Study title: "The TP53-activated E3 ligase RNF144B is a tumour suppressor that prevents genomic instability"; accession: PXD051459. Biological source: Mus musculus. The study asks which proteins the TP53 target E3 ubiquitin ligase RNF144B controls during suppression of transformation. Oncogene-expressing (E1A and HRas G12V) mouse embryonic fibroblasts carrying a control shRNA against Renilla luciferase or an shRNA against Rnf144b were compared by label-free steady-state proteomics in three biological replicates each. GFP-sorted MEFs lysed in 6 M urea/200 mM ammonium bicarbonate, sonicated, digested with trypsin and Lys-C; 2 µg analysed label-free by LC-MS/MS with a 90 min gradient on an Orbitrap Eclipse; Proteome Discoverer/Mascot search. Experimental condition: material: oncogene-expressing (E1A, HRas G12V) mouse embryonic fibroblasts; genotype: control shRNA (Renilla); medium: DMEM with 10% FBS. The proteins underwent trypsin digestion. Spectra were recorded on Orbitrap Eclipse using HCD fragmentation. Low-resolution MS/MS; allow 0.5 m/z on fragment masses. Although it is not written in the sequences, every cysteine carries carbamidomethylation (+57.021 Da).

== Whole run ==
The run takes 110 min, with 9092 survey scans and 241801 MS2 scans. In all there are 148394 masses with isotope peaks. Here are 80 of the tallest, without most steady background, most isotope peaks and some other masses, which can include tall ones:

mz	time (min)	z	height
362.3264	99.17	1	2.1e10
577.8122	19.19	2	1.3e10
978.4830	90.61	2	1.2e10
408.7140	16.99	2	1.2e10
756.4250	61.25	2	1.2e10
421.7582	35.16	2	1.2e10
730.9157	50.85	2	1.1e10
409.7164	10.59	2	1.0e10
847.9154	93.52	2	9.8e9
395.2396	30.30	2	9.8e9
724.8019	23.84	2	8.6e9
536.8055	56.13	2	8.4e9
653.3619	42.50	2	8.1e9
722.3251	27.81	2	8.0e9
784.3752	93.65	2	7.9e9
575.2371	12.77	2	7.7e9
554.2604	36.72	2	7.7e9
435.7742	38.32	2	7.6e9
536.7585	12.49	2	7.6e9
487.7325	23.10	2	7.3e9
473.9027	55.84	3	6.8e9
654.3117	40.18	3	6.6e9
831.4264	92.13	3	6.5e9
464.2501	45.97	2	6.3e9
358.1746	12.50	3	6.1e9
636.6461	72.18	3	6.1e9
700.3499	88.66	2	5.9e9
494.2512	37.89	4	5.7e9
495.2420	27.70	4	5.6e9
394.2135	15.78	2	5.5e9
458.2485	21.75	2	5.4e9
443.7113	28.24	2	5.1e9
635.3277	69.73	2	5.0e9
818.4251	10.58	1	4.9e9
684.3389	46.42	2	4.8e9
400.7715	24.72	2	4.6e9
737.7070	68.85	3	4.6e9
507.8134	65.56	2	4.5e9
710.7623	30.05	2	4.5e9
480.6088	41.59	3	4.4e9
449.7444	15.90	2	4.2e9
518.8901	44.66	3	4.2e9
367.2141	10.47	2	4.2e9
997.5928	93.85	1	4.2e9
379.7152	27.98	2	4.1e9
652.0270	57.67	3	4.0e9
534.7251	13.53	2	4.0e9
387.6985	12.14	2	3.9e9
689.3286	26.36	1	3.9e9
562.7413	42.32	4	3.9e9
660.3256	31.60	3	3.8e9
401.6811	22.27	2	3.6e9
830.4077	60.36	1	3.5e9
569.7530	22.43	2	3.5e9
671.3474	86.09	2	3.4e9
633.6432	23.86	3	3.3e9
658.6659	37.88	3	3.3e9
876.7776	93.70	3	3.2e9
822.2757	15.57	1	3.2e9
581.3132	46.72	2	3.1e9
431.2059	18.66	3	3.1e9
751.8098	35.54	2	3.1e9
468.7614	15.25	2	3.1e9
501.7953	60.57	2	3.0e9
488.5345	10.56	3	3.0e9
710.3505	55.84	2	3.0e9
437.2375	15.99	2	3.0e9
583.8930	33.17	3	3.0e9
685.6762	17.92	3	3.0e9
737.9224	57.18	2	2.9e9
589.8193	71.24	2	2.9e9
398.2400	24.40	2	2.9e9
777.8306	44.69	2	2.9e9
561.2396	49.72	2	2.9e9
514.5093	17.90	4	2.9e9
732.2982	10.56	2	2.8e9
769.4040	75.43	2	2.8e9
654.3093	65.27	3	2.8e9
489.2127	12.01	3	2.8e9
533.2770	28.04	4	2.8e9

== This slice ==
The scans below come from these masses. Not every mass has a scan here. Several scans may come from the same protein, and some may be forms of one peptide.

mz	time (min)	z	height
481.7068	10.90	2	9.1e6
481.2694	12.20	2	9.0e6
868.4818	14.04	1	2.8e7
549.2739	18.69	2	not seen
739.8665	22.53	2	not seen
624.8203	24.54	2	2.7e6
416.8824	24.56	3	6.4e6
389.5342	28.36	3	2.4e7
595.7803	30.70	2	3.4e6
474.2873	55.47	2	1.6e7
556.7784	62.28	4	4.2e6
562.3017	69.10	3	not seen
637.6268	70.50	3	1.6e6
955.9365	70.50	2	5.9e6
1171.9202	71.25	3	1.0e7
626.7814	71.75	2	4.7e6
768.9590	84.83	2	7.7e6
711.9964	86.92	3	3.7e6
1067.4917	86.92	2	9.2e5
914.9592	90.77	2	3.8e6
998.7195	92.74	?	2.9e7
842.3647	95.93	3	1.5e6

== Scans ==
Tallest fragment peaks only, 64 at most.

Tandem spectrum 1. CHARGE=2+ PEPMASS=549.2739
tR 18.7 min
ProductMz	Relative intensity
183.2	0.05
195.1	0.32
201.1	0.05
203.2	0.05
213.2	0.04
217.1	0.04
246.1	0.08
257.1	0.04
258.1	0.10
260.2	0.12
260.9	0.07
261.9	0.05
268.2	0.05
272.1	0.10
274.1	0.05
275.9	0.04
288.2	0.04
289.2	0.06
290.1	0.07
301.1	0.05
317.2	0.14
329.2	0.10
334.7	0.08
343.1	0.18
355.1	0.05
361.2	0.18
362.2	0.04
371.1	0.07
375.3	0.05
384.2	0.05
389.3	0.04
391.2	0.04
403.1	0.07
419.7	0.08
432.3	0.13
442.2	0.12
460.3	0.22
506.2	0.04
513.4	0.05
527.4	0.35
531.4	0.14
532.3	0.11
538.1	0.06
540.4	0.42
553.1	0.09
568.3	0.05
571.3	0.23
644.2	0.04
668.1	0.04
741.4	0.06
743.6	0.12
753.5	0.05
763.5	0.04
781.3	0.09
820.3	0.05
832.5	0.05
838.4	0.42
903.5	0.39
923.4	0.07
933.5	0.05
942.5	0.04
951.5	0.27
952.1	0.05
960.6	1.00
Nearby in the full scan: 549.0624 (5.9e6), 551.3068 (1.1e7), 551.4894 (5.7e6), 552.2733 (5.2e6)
Interpreted peaks:
| m/z | ion |
|---|---|
| 260.2 | y2 +LK |
| 317.2 | y3 +G |
| 527.4 | y5 +PL |
| 743.6 | y7 +SE |
| 903.5 | y8 +C |
| 960.6 | y9 +G |
| 195.1 | b2 +HG |
| 355.1 | b3 +C |
| 442.2 | b4 +S |
| 571.3 | b5 +E |
| 334.7 | b6++ +P |
| 781.3 | b7 +L |
| 838.4 | b8 +G |
| 951.5 | b9 +L |
| 942.5 | y9-H2O |
| 553.1 | b5-H2O |
| 820.3 | b8-H2O |
| 933.5 | b9-H2O |
| 540.4 | prec-H2O++ |
Proposed peptide: HGCSEPLGLK
Conf.: firm

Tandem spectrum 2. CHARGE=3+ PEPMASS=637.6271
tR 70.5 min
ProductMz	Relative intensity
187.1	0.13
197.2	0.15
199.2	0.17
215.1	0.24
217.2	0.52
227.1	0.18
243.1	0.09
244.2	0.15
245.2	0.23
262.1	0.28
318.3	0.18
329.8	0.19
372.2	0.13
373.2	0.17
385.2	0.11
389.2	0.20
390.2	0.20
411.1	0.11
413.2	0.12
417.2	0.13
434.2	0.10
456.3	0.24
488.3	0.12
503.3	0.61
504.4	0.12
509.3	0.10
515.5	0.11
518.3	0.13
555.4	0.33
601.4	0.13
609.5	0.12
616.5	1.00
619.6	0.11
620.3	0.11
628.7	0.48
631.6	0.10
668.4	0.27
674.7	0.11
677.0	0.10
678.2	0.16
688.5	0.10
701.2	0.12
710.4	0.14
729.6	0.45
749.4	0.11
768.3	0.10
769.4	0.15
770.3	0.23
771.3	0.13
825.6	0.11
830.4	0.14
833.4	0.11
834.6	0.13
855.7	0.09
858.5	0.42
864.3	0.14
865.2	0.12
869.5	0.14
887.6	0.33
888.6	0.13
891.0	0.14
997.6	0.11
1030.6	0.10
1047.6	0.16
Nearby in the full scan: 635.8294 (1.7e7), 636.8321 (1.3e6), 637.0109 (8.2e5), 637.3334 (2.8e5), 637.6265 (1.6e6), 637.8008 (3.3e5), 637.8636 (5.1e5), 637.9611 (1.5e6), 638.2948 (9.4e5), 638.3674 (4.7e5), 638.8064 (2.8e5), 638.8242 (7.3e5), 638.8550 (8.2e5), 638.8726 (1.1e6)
Interpreted peaks:
| m/z | ion |
|---|---|
| 262.1 | y2 +DK |
| 390.2 | y3 +Q |
| 503.3 | y4 +L |
| 616.5 | y5 +L |
| 729.6 | y6 +I |
| 830.4 | y7 +T |
| 887.6 | y8 +G |
| 1047.6 | y9 +C |
| 245.2 | b2 +ML |
| 417.2 | b4 +GD |
| 518.3 | b5 +T |
| 678.2 | b6 +C |
| 749.4 | b7 +A |
| 864.3 | b8 +D |
| 244.2 | y2-H2O |
| 372.2 | y3-H2O |
| 373.2 | y3-NH3 |
| 1030.6 | y9-NH3 |
| 227.1 | b2-H2O |
| 217.2 | a2 |
| 389.2 | a4 |
| 504.4 | y4 13C |
| 888.6 | y8 13C |
Proposed peptide: MLGDTCADCGTILLQDK
Conf.: firm

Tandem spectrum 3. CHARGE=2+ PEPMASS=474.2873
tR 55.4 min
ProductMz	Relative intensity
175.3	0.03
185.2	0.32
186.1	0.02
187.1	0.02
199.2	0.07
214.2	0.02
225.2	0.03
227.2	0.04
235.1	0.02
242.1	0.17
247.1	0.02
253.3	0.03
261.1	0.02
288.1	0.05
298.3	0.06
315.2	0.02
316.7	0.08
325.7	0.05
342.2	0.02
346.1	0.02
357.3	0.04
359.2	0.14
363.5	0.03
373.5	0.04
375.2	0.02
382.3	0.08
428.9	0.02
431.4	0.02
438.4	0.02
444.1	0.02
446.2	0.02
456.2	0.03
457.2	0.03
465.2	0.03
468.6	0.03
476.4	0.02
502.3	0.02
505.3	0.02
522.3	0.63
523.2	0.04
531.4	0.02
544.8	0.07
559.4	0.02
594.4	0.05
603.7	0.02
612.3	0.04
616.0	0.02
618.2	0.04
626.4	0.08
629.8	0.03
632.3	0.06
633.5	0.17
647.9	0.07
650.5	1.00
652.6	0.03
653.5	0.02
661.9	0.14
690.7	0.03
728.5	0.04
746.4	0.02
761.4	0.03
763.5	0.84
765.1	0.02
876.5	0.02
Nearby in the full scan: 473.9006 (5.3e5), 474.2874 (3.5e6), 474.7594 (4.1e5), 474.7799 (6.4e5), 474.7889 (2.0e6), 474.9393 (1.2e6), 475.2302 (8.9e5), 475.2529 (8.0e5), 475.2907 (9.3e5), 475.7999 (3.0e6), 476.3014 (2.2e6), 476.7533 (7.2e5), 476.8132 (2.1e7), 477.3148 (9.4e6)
Interpreted peaks:
| m/z | ion |
|---|---|
| 288.1 | y2 +LR |
| 359.2 | y3 +A |
| 522.3 | y4 +Y |
| 650.5 | y5 +Q |
| 325.7 | y5++ |
| 763.5 | y6 +I |
| 382.3 | y6++ |
| 876.5 | y7 +L |
| 185.2 | b2 +AL |
| 298.3 | b3 +I |
| 342.2 | y3-NH3 |
| 633.5 | y5-NH3 |
| 523.2 | y4 13C |
Proposed peptide: ALIQYALR
Conf.: firm

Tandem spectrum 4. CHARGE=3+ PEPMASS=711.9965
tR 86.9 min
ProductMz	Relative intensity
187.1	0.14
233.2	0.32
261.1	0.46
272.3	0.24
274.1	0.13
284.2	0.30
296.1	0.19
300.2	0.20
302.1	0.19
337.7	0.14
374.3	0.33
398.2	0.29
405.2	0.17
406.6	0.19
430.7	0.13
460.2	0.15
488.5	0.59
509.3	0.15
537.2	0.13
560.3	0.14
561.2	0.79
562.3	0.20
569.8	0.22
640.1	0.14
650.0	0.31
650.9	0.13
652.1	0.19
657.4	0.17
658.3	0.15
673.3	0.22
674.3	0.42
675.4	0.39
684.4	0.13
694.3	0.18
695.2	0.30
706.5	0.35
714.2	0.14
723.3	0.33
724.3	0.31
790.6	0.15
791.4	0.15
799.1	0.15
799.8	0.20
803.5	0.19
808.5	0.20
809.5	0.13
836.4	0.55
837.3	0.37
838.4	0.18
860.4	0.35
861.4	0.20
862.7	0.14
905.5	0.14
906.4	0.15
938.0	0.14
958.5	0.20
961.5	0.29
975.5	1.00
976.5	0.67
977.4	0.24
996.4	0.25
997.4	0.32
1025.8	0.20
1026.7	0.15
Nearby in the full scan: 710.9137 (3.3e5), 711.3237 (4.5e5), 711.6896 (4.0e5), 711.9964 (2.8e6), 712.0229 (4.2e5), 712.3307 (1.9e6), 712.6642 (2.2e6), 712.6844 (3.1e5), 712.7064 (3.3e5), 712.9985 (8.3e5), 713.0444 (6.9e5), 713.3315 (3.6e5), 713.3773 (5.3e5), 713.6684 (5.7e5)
Interpreted peaks:
| m/z | ion |
|---|---|
| 284.2 | y2 +HK |
| 398.2 | y3 +N |
| 561.2 | y4 +Y |
| 674.3 | y5 +I |
| 337.7 | y5++ |
| 803.5 | y6 +E |
| 860.4 | y7 +G |
| 430.7 | y7++ |
| 975.5 | y8 +N(+0.98) |
| 488.5 | y8++ |
| 569.8 | y9++ +Y |
| 650.0 | y10++ +C |
| 706.5 | y11++ +L |
| 799.8 | y12++ +W |
| 261.1 | b2 +YP |
| 537.2 | b4 +YL |
| 723.3 | b5 +W |
| 836.4 | b6 +L |
| 996.4 | b7 +C |
| 958.5 | y8-NH3 |
| 233.2 | a2 |
| 562.3 | y4 13C |
| 837.3 | b6 13C |
| 861.4 | y7 13C |
| 976.5 | y8 13C |
Proposed peptide: YPYLWLCYN(+0.98)GEIYNHK
Conf.: firm

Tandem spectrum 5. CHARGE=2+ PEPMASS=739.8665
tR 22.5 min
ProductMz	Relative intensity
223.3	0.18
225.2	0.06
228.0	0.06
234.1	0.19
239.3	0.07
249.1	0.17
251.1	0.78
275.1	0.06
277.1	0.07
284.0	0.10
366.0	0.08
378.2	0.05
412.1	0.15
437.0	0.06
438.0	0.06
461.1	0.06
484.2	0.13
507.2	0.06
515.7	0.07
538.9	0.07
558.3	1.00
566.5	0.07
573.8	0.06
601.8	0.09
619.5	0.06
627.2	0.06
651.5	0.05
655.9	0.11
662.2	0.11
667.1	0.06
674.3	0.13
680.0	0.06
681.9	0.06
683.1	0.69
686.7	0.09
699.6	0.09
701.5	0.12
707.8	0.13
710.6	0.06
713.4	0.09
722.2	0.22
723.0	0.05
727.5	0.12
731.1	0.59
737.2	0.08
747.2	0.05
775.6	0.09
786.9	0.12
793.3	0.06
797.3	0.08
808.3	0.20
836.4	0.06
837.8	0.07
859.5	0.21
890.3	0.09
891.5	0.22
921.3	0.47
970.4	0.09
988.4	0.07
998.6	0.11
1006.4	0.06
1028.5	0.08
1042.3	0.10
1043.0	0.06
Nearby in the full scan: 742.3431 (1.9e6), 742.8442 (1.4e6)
Interpreted peaks:
| m/z | ion |
|---|---|
| 275.1 | y2 +QK |
| 461.1 | y4 +GE |
| 558.3 | y5 +P |
| 1042.3 | y9 |
| 683.1 | y12++ +HN(+0.98)A |
| 251.1 | b2 +IH |
| 366.0 | b3 +N(+0.98) |
| 437.0 | b4 +A |
| 793.3 | b7 +ENI |
| 921.3 | b8 +Q |
| 662.2 | b6-H2O |
| 223.3 | a2 |
| 731.1 | prec-H2O++ |
Proposed peptide: IHN(+0.98)AENIQPGEQK
Conf.: good

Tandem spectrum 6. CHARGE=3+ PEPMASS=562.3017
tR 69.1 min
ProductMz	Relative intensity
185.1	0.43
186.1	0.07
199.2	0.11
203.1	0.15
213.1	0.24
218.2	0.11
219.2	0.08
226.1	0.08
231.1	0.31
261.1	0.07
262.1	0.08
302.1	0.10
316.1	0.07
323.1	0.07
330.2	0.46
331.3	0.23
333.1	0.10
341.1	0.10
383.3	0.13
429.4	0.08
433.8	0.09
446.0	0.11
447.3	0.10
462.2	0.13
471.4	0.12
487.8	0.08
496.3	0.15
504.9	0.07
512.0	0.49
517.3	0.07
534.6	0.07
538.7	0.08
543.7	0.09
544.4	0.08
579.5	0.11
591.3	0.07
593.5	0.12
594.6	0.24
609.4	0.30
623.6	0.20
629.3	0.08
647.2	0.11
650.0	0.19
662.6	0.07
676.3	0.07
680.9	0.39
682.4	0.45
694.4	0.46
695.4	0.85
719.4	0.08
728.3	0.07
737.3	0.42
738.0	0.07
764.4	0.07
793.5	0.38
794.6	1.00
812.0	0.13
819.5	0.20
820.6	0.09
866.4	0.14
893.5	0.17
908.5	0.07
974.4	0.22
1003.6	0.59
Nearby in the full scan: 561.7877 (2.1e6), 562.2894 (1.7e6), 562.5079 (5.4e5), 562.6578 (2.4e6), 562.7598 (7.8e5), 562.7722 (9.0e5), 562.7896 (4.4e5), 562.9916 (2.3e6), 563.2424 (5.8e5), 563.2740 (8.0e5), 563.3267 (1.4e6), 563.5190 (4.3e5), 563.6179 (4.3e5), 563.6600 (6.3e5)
Interpreted peaks:
| m/z | ion |
|---|---|
| 262.1 | y2 +DK |
| 462.2 | y4 +AE |
| 591.3 | y5 +E |
| 719.4 | y6 +Q |
| 866.4 | y7 +F |
| 433.8 | y7++ |
| 383.3 | b3 +RPE |
| 496.3 | b4 +I |
| 609.4 | b5 +L |
| 819.5 | b7 +PL |
| 226.1 | a2 |
| 820.6 | b7 13C |
Proposed peptide: RPEILPLFQEAEDK
Conf.: good

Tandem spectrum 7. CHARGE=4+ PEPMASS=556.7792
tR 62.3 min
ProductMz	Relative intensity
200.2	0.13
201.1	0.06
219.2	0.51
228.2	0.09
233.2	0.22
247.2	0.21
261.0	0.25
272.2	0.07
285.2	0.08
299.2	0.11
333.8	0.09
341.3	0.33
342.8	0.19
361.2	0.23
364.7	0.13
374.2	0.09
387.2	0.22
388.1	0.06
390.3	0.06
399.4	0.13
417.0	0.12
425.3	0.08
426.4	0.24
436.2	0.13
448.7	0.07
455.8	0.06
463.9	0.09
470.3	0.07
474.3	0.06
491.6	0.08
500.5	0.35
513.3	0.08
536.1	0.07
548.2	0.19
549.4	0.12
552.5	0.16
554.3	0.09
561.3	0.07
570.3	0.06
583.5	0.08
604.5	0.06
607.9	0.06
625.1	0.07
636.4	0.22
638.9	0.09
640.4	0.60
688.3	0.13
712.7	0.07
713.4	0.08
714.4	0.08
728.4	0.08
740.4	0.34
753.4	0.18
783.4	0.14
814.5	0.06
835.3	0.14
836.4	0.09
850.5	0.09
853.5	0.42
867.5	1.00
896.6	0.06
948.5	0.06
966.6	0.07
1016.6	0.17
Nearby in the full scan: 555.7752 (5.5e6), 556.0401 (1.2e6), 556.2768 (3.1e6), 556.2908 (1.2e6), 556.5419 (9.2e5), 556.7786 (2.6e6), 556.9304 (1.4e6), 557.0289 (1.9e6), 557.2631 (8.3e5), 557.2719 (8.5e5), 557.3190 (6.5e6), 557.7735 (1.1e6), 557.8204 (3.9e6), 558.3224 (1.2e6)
Interpreted peaks:
| m/z | ion |
|---|---|
| 387.2 | y3 +PDR |
| 688.3 | y6 +SVD |
| 835.3 | y7 +F |
| 714.4 | y13++ |
| 814.5 | y15++ +SL |
| 299.2 | b5++ |
| 342.8 | b6++ +S |
| 399.4 | b7++ +L |
| 455.8 | b8++ +I |
| 570.3 | b11++ +ATG |
| 638.9 | b12++ +H |
| 426.4 | b12+++ |
| 561.3 | b11-H2O++ |
| 1016.6 | b19-H2O++ |
| 552.5 | prec-H2O++++ |
| 388.1 | y3 13C |
| 836.4 | y7 13C |
Proposed peptide: RN(+0.98)GMHSLIATGHLFSVDPDR
Conf.: good

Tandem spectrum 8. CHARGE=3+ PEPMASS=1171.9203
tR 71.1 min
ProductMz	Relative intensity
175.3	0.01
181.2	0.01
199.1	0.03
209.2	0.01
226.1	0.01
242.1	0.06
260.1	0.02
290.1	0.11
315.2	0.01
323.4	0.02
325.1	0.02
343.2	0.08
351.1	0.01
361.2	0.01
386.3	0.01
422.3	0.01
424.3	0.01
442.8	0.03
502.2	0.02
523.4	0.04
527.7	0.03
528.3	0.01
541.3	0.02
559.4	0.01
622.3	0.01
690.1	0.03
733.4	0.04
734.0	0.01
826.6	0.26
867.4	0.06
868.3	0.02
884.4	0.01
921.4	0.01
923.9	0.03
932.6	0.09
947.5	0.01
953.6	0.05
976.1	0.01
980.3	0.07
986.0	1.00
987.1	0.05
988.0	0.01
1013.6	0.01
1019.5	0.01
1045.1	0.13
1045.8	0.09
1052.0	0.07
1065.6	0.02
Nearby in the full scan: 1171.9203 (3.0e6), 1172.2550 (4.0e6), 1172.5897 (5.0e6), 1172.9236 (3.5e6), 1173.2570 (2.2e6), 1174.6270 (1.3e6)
Interpreted peaks:
| m/z | ion |
|---|---|
| 290.1 | y2 +DR |
| 442.8 | y7++ |
| 527.7 | y9++ +AV |
| 690.1 | y12++ +PQV |
| 733.4 | y13++ +S |
| 932.6 | y17++ |
| 1045.1 | y19++ +PQ |
| 953.6 | y27+++ |
| 986.0 | y28+++ +P |
| 1052.0 | y30+++ +PT |
| 260.1 | b3 +TAS |
| 867.4 | y7-NH3 |
| 242.1 | b3-H2O |
| 343.2 | b4-H2O |
| 868.3 | y7-NH3 13C |
Proposed peptide: TASTPTPPQTGGSLEPQPN(+0.98)GESPQVAVIIRPDDR
Conf.: tentative

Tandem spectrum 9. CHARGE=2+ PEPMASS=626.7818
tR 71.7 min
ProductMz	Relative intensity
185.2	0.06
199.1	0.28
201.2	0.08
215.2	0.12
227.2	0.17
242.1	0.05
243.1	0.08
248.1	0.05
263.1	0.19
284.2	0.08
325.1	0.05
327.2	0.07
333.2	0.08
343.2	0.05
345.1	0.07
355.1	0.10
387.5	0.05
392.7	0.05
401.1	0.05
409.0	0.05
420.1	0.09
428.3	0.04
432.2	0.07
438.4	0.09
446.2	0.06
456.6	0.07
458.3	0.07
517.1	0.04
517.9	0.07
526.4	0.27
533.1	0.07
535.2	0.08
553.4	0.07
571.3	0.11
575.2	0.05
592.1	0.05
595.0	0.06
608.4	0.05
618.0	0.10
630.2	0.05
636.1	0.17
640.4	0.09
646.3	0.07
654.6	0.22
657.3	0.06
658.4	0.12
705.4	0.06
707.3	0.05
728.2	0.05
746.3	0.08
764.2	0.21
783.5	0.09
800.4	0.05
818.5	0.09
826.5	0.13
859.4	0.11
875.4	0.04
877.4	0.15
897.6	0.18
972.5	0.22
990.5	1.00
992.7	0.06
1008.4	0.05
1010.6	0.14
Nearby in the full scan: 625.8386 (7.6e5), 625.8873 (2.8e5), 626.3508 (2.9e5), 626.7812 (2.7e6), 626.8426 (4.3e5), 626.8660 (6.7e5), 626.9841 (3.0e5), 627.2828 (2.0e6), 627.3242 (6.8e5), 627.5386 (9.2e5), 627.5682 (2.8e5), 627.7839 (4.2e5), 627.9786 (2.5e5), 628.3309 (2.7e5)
Interpreted peaks:
| m/z | ion |
|---|---|
| 263.1 | y2 +LM |
| 227.2 | b2 +II |
| 284.2 | b3 +G |
| 355.1 | b4 +A |
| 571.3 | b6 +TD |
| 658.4 | b7 +S |
| 818.5 | b8 +C |
| 875.4 | b9 +G |
| 990.5 | b10 +D |
| 1008.4 | y10-H2O |
| 438.4 | b5-H2O |
| 553.4 | b6-H2O |
| 640.4 | b7-H2O |
| 800.4 | b8-H2O |
| 972.5 | b10-H2O |
| 199.1 | a2 |
| 327.2 | a4 |
| 428.3 | a5 |
| 618.0 | prec-H2O++ |
Proposed peptide: IIGATDSCGDLM
Conf.: firm

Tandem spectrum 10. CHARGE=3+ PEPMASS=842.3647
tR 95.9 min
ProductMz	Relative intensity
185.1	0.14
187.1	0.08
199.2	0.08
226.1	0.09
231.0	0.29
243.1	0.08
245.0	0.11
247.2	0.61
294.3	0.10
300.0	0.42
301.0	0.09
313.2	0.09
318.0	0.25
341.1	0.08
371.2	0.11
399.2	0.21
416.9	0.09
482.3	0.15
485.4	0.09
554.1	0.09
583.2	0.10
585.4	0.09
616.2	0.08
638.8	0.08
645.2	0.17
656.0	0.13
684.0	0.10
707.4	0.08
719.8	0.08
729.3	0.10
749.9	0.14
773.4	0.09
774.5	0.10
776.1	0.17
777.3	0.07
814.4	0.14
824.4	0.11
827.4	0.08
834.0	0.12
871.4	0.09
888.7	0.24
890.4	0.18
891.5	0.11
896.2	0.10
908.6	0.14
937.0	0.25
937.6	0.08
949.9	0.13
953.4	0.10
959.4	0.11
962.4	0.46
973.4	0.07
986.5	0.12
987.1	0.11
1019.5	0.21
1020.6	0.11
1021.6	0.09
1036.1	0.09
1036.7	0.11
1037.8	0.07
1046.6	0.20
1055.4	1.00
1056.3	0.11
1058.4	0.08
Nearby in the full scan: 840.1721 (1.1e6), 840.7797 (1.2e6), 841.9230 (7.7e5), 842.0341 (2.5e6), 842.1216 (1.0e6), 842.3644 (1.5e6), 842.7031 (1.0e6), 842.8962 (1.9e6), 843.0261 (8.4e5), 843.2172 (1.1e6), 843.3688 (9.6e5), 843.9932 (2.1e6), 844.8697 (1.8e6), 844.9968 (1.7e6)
Interpreted peaks:
| m/z | ion |
|---|---|
| 294.3 | y2 +FK |
| 482.3 | y4 +GM |
| 645.2 | y5 +Y |
| 890.4 | y7 +NM |
| 1019.5 | y8 +E |
| 774.5 | y12++ |
| 888.7 | y14++ +LD |
| 962.4 | y15++ +F |
| 1055.4 | y16++ +W |
| 231.0 | b2 +DD |
| 318.0 | b3 +S |
| 416.9 | b4 +V |
| 300.0 | b3-H2O |
| 891.5 | y7 13C |
| 1020.6 | y8 13C |
Proposed peptide: DDSVWFLDHDYLENMYGMFK
Conf.: firm

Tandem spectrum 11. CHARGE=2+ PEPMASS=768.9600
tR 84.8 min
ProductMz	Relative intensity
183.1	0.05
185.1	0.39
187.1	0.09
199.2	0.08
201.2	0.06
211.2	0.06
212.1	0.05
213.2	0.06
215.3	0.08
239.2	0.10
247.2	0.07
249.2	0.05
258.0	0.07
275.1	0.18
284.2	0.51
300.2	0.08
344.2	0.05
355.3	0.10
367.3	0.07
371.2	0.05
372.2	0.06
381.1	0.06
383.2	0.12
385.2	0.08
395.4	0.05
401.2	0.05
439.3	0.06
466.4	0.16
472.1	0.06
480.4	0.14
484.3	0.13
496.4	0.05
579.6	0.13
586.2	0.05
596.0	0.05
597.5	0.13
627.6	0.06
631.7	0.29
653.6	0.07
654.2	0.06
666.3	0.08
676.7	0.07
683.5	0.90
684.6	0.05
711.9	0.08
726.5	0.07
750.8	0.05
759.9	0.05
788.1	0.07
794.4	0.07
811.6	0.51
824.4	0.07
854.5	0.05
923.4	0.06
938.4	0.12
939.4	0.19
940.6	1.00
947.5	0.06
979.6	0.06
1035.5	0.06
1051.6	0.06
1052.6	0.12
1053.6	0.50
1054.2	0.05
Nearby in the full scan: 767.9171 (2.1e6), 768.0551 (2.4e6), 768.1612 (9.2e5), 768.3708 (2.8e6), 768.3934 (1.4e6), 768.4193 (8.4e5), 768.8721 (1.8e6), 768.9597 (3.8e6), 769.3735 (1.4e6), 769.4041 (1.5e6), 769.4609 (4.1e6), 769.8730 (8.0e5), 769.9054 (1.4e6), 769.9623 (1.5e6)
Interpreted peaks:
| m/z | ion |
|---|---|
| 401.2 | y3 +LLR |
| 683.5 | y6 +PAN |
| 811.6 | y7 +Q |
| 940.6 | y8 +E |
| 1053.6 | y9 +L |
| 185.1 | b2 +AL |
| 284.2 | b3 +V |
| 383.2 | b4 +V |
| 484.3 | b5 +T |
| 597.5 | b6 +L |
| 726.5 | b7 +E |
| 854.5 | b8 +Q |
| 794.4 | y7-NH3 |
| 466.4 | b5-H2O |
| 579.6 | b6-H2O |
| 355.3 | a4 |
| 684.6 | y6 13C |
Proposed peptide: ALVVTLEQPANLLR
Conf.: firm

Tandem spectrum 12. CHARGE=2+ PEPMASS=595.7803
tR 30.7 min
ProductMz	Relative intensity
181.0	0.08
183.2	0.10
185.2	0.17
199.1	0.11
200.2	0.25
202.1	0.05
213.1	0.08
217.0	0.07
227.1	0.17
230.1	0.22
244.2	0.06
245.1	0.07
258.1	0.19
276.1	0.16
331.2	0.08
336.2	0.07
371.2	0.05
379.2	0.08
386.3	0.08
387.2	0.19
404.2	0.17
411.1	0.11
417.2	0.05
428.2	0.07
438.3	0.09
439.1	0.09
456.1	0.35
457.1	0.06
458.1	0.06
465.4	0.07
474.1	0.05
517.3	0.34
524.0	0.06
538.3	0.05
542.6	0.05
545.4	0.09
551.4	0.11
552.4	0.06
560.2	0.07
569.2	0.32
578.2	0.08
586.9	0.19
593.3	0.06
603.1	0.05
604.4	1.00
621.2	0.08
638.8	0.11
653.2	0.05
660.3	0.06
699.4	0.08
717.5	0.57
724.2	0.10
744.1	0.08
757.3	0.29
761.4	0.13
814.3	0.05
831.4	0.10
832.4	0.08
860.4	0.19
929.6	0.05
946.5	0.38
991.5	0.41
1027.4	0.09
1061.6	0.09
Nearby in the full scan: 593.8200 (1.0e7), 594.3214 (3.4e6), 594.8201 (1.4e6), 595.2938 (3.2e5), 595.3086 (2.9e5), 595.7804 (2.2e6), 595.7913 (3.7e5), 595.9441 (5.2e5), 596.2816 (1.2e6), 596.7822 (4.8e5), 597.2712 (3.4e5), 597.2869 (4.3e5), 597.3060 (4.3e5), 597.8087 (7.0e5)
Interpreted peaks:
| m/z | ion |
|---|---|
| 276.1 | y2 +EK |
| 404.2 | y3 +Q |
| 517.3 | y4 +L |
| 604.4 | y5 +S |
| 717.5 | y6 +L |
| 946.5 | y8 +NN(+0.98) |
| 1061.6 | y9 +D |
| 245.1 | b2 +ED |
| 474.1 | b4 +NN(+0.98) |
| 258.1 | y2-H2O |
| 386.3 | y3-H2O |
| 387.2 | y3-NH3 |
| 699.4 | y6-H2O |
| 929.6 | y8-NH3 |
| 227.1 | b2-H2O |
| 456.1 | b4-H2O |
| 569.2 | b5-H2O |
| 1027.4 | b9-NH3 |
| 217.0 | a2 |
| 331.2 | a3 |
| 586.9 | prec-H2O++ |
Proposed peptide: EDNN(+0.98)LSLQEK
Conf.: tentative
Next best: EDN(+0.98)NLSLQEK (tentative)
Too few site-determining ions to place the modification firmly.

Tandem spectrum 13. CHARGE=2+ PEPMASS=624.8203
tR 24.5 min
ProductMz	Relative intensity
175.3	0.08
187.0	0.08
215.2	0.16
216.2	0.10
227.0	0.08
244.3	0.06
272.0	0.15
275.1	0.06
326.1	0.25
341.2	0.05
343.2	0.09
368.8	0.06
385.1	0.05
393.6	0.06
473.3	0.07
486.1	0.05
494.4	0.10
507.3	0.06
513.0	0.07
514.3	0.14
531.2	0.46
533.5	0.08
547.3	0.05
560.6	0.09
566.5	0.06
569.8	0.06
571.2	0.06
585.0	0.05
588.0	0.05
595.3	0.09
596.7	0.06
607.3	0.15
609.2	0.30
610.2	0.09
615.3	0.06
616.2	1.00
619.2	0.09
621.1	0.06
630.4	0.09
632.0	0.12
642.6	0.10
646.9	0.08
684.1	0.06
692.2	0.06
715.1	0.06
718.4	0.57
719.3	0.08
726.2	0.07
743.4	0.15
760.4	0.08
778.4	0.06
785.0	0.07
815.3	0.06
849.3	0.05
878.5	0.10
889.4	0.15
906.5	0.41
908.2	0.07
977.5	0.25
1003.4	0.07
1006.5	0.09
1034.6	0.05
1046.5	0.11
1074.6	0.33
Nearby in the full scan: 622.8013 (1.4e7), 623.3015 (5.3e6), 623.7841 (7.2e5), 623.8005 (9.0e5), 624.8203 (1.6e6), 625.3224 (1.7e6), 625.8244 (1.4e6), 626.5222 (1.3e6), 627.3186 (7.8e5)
Interpreted peaks:
| m/z | ion |
|---|---|
| 343.2 | y3 +PAR |
| 619.2 | y5 +IY |
| 718.4 | y6 +V |
| 977.5 | y9 +GSD |
| 272.0 | b2 +RD |
| 531.2 | b5 +GSD |
| 630.4 | b6 +V |
| 743.4 | b7 +I |
| 906.5 | b8 +Y |
| 1003.4 | b9 +P |
| 1074.6 | b10 +A |
| 326.1 | y3-NH3 |
| 514.3 | b5-NH3 |
| 726.2 | b7-NH3 |
| 889.4 | b8-NH3 |
| 244.3 | a2 |
| 878.5 | a8 |
| 1046.5 | a10 |
| 616.2 | prec-H2O++ |
| 719.3 | y6 13C |
Proposed peptide: RDGSDVIYPAR
Conf.: firm

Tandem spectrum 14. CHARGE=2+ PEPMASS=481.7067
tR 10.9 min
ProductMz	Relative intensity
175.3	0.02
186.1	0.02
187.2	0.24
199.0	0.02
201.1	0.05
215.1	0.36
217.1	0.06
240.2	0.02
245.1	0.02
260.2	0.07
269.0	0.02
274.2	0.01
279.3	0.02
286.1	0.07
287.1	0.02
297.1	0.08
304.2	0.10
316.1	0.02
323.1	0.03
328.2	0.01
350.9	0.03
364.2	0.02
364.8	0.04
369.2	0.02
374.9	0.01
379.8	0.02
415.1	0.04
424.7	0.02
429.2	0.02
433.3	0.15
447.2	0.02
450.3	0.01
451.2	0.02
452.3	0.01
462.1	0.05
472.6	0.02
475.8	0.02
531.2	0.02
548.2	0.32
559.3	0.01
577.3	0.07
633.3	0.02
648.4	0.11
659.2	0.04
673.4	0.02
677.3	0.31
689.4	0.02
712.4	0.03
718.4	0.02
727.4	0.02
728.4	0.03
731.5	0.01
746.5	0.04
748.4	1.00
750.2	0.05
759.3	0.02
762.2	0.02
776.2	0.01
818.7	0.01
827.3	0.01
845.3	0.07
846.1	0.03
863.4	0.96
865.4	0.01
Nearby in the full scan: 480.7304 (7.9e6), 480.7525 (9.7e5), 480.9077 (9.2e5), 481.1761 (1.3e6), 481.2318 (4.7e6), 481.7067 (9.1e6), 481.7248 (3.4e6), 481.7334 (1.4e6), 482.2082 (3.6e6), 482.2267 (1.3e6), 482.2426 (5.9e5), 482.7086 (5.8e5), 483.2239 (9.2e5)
Interpreted peaks:
| m/z | ion |
|---|---|
| 175.3 | y1 +R |
| 304.2 | y2 +E |
| 433.3 | y3 +E |
| 548.2 | y4 +D |
| 677.3 | y5 +E |
| 748.4 | y6 +A |
| 863.4 | y7 +D |
| 215.1 | b2 +VD |
| 531.2 | y4-NH3 |
| 845.3 | y7-H2O |
| 187.2 | a2 |
Proposed peptide: VDAEDEER
Conf.: firm

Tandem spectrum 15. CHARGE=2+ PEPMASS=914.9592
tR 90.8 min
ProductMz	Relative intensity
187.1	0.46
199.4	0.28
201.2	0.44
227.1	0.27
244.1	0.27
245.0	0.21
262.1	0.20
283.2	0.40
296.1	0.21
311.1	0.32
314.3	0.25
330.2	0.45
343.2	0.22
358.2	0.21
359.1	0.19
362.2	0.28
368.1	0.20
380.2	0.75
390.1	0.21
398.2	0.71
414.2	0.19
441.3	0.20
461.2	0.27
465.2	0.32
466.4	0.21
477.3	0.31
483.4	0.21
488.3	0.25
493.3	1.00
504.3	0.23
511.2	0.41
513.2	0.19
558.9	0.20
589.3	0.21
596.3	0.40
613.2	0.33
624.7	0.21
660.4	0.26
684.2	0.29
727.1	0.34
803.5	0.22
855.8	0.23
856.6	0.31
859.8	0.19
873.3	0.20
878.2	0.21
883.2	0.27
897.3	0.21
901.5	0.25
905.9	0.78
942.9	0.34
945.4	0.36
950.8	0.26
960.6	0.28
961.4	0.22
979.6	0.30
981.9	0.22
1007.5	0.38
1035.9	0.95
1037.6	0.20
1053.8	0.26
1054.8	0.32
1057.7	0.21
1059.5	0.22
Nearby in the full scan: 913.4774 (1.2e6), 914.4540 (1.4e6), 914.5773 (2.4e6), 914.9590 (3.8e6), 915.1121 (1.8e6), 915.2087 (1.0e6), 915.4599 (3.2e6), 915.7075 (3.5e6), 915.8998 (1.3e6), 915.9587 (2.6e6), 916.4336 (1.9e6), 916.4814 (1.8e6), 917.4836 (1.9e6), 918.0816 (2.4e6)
Interpreted peaks:
| m/z | ion |
|---|---|
| 488.3 | y4 |
| 803.5 | y7 +ADE |
| 1007.5 | y9 +GF |
| 504.3 | y9++ |
| 311.1 | b2 +YF |
| 398.2 | b3 +S |
| 511.2 | b4 +L |
| 244.1 | y2-NH3 |
| 380.2 | b3-H2O |
| 493.3 | b4-H2O |
| 283.2 | a2 |
| 483.4 | a4 |
| 905.9 | prec-H2O++ |
Proposed peptide: YFSLIPTGFADENINK
Conf.: firm

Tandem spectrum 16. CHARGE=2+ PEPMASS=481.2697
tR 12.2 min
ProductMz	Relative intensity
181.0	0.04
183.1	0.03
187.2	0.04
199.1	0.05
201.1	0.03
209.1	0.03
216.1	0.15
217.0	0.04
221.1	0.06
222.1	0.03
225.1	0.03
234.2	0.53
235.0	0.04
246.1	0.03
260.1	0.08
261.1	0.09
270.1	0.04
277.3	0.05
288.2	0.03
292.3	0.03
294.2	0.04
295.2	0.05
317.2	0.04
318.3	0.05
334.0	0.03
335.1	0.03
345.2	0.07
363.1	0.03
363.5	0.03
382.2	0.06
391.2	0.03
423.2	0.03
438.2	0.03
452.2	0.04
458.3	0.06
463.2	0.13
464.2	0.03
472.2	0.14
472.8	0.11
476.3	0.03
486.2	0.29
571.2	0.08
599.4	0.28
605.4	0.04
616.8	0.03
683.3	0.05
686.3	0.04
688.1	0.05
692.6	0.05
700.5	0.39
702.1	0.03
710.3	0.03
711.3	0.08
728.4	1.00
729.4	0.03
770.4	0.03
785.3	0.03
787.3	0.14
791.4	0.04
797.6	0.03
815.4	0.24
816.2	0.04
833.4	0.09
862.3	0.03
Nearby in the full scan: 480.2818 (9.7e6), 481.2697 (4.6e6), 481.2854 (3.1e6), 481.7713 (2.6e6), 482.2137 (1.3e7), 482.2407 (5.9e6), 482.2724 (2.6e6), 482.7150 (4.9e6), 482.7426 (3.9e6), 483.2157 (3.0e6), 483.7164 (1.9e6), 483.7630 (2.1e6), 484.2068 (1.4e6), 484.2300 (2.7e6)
Interpreted peaks:
| m/z | ion |
|---|---|
| 234.2 | y2 +SK |
| 476.3 | y4 +LE |
| 270.1 | b2 +RL |
| 486.2 | b4 +SE |
| 599.4 | b5 +L |
| 728.4 | b6 +E |
| 815.4 | b7 +S |
| 216.1 | y2-H2O |
| 345.2 | y3-H2O |
| 472.2 | prec-H2O++ |
| 729.4 | b6 13C |
Proposed peptide: RLSELESK
Conf.: good

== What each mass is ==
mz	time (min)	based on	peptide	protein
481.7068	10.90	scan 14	VDAEDEER	Tsr1
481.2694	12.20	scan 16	RLSELESK	Cep55
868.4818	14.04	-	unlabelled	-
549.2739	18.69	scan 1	HGCSEPLGLK	Mfge8
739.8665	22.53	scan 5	IHN(+0.98)AENIQPGEQK	Eif4g1
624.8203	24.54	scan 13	RDGSDVIYPAR	Dnajb1
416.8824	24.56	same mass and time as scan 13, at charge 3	RDGSDVIYPAR	Dnajb1
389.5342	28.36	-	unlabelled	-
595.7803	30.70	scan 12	EDNN(+0.98)LSLQEK (site uncertain)	Iqgap1
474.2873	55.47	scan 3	ALIQYALR	Sars1
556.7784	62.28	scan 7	RN(+0.98)GMHSLIATGHLFSVDPDR	Tsr1
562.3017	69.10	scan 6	RPEILPLFQEAEDK	Dync2h1
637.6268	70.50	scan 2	MLGDTCADCGTILLQDK	Znrd2
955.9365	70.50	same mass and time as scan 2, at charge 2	MLGDTCADCGTILLQDK	Znrd2
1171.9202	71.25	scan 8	TASTPTPPQTGGSLEPQPN(+0.98)GESPQVAVIIRPDDR (only a guess)	Eif4g1, if the peptide is right
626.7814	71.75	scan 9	IIGATDSCGDLM	Cbx5
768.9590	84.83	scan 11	ALVVTLEQPANLLR	Eif4g1
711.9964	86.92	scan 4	YPYLWLCYN(+0.98)GEIYNHK	Asns
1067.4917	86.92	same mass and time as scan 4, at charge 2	YPYLWLCYN(+0.98)GEIYNHK	Asns
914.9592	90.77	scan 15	YFSLIPTGFADENINK	Etnk1
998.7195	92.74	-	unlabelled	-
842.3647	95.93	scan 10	DDSVWFLDHDYLENMYGMFK	Psmd7

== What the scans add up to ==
- Scans 5 and 11: 2 peptides of Eukaryotic translation initiation factor 4 gamma 1 (Eif4g1, Q6NZJ6). These scans cover residues 585-597 and 1530-1543 of its 1600 residues. Scan 8 may belong here too.
- Scans 7 and 14: 2 peptides of Pre-rRNA-processing protein TSR1 homolog (Tsr1, Q5SWD9). These scans cover residues 462-469 and 671-690 of its 803 residues.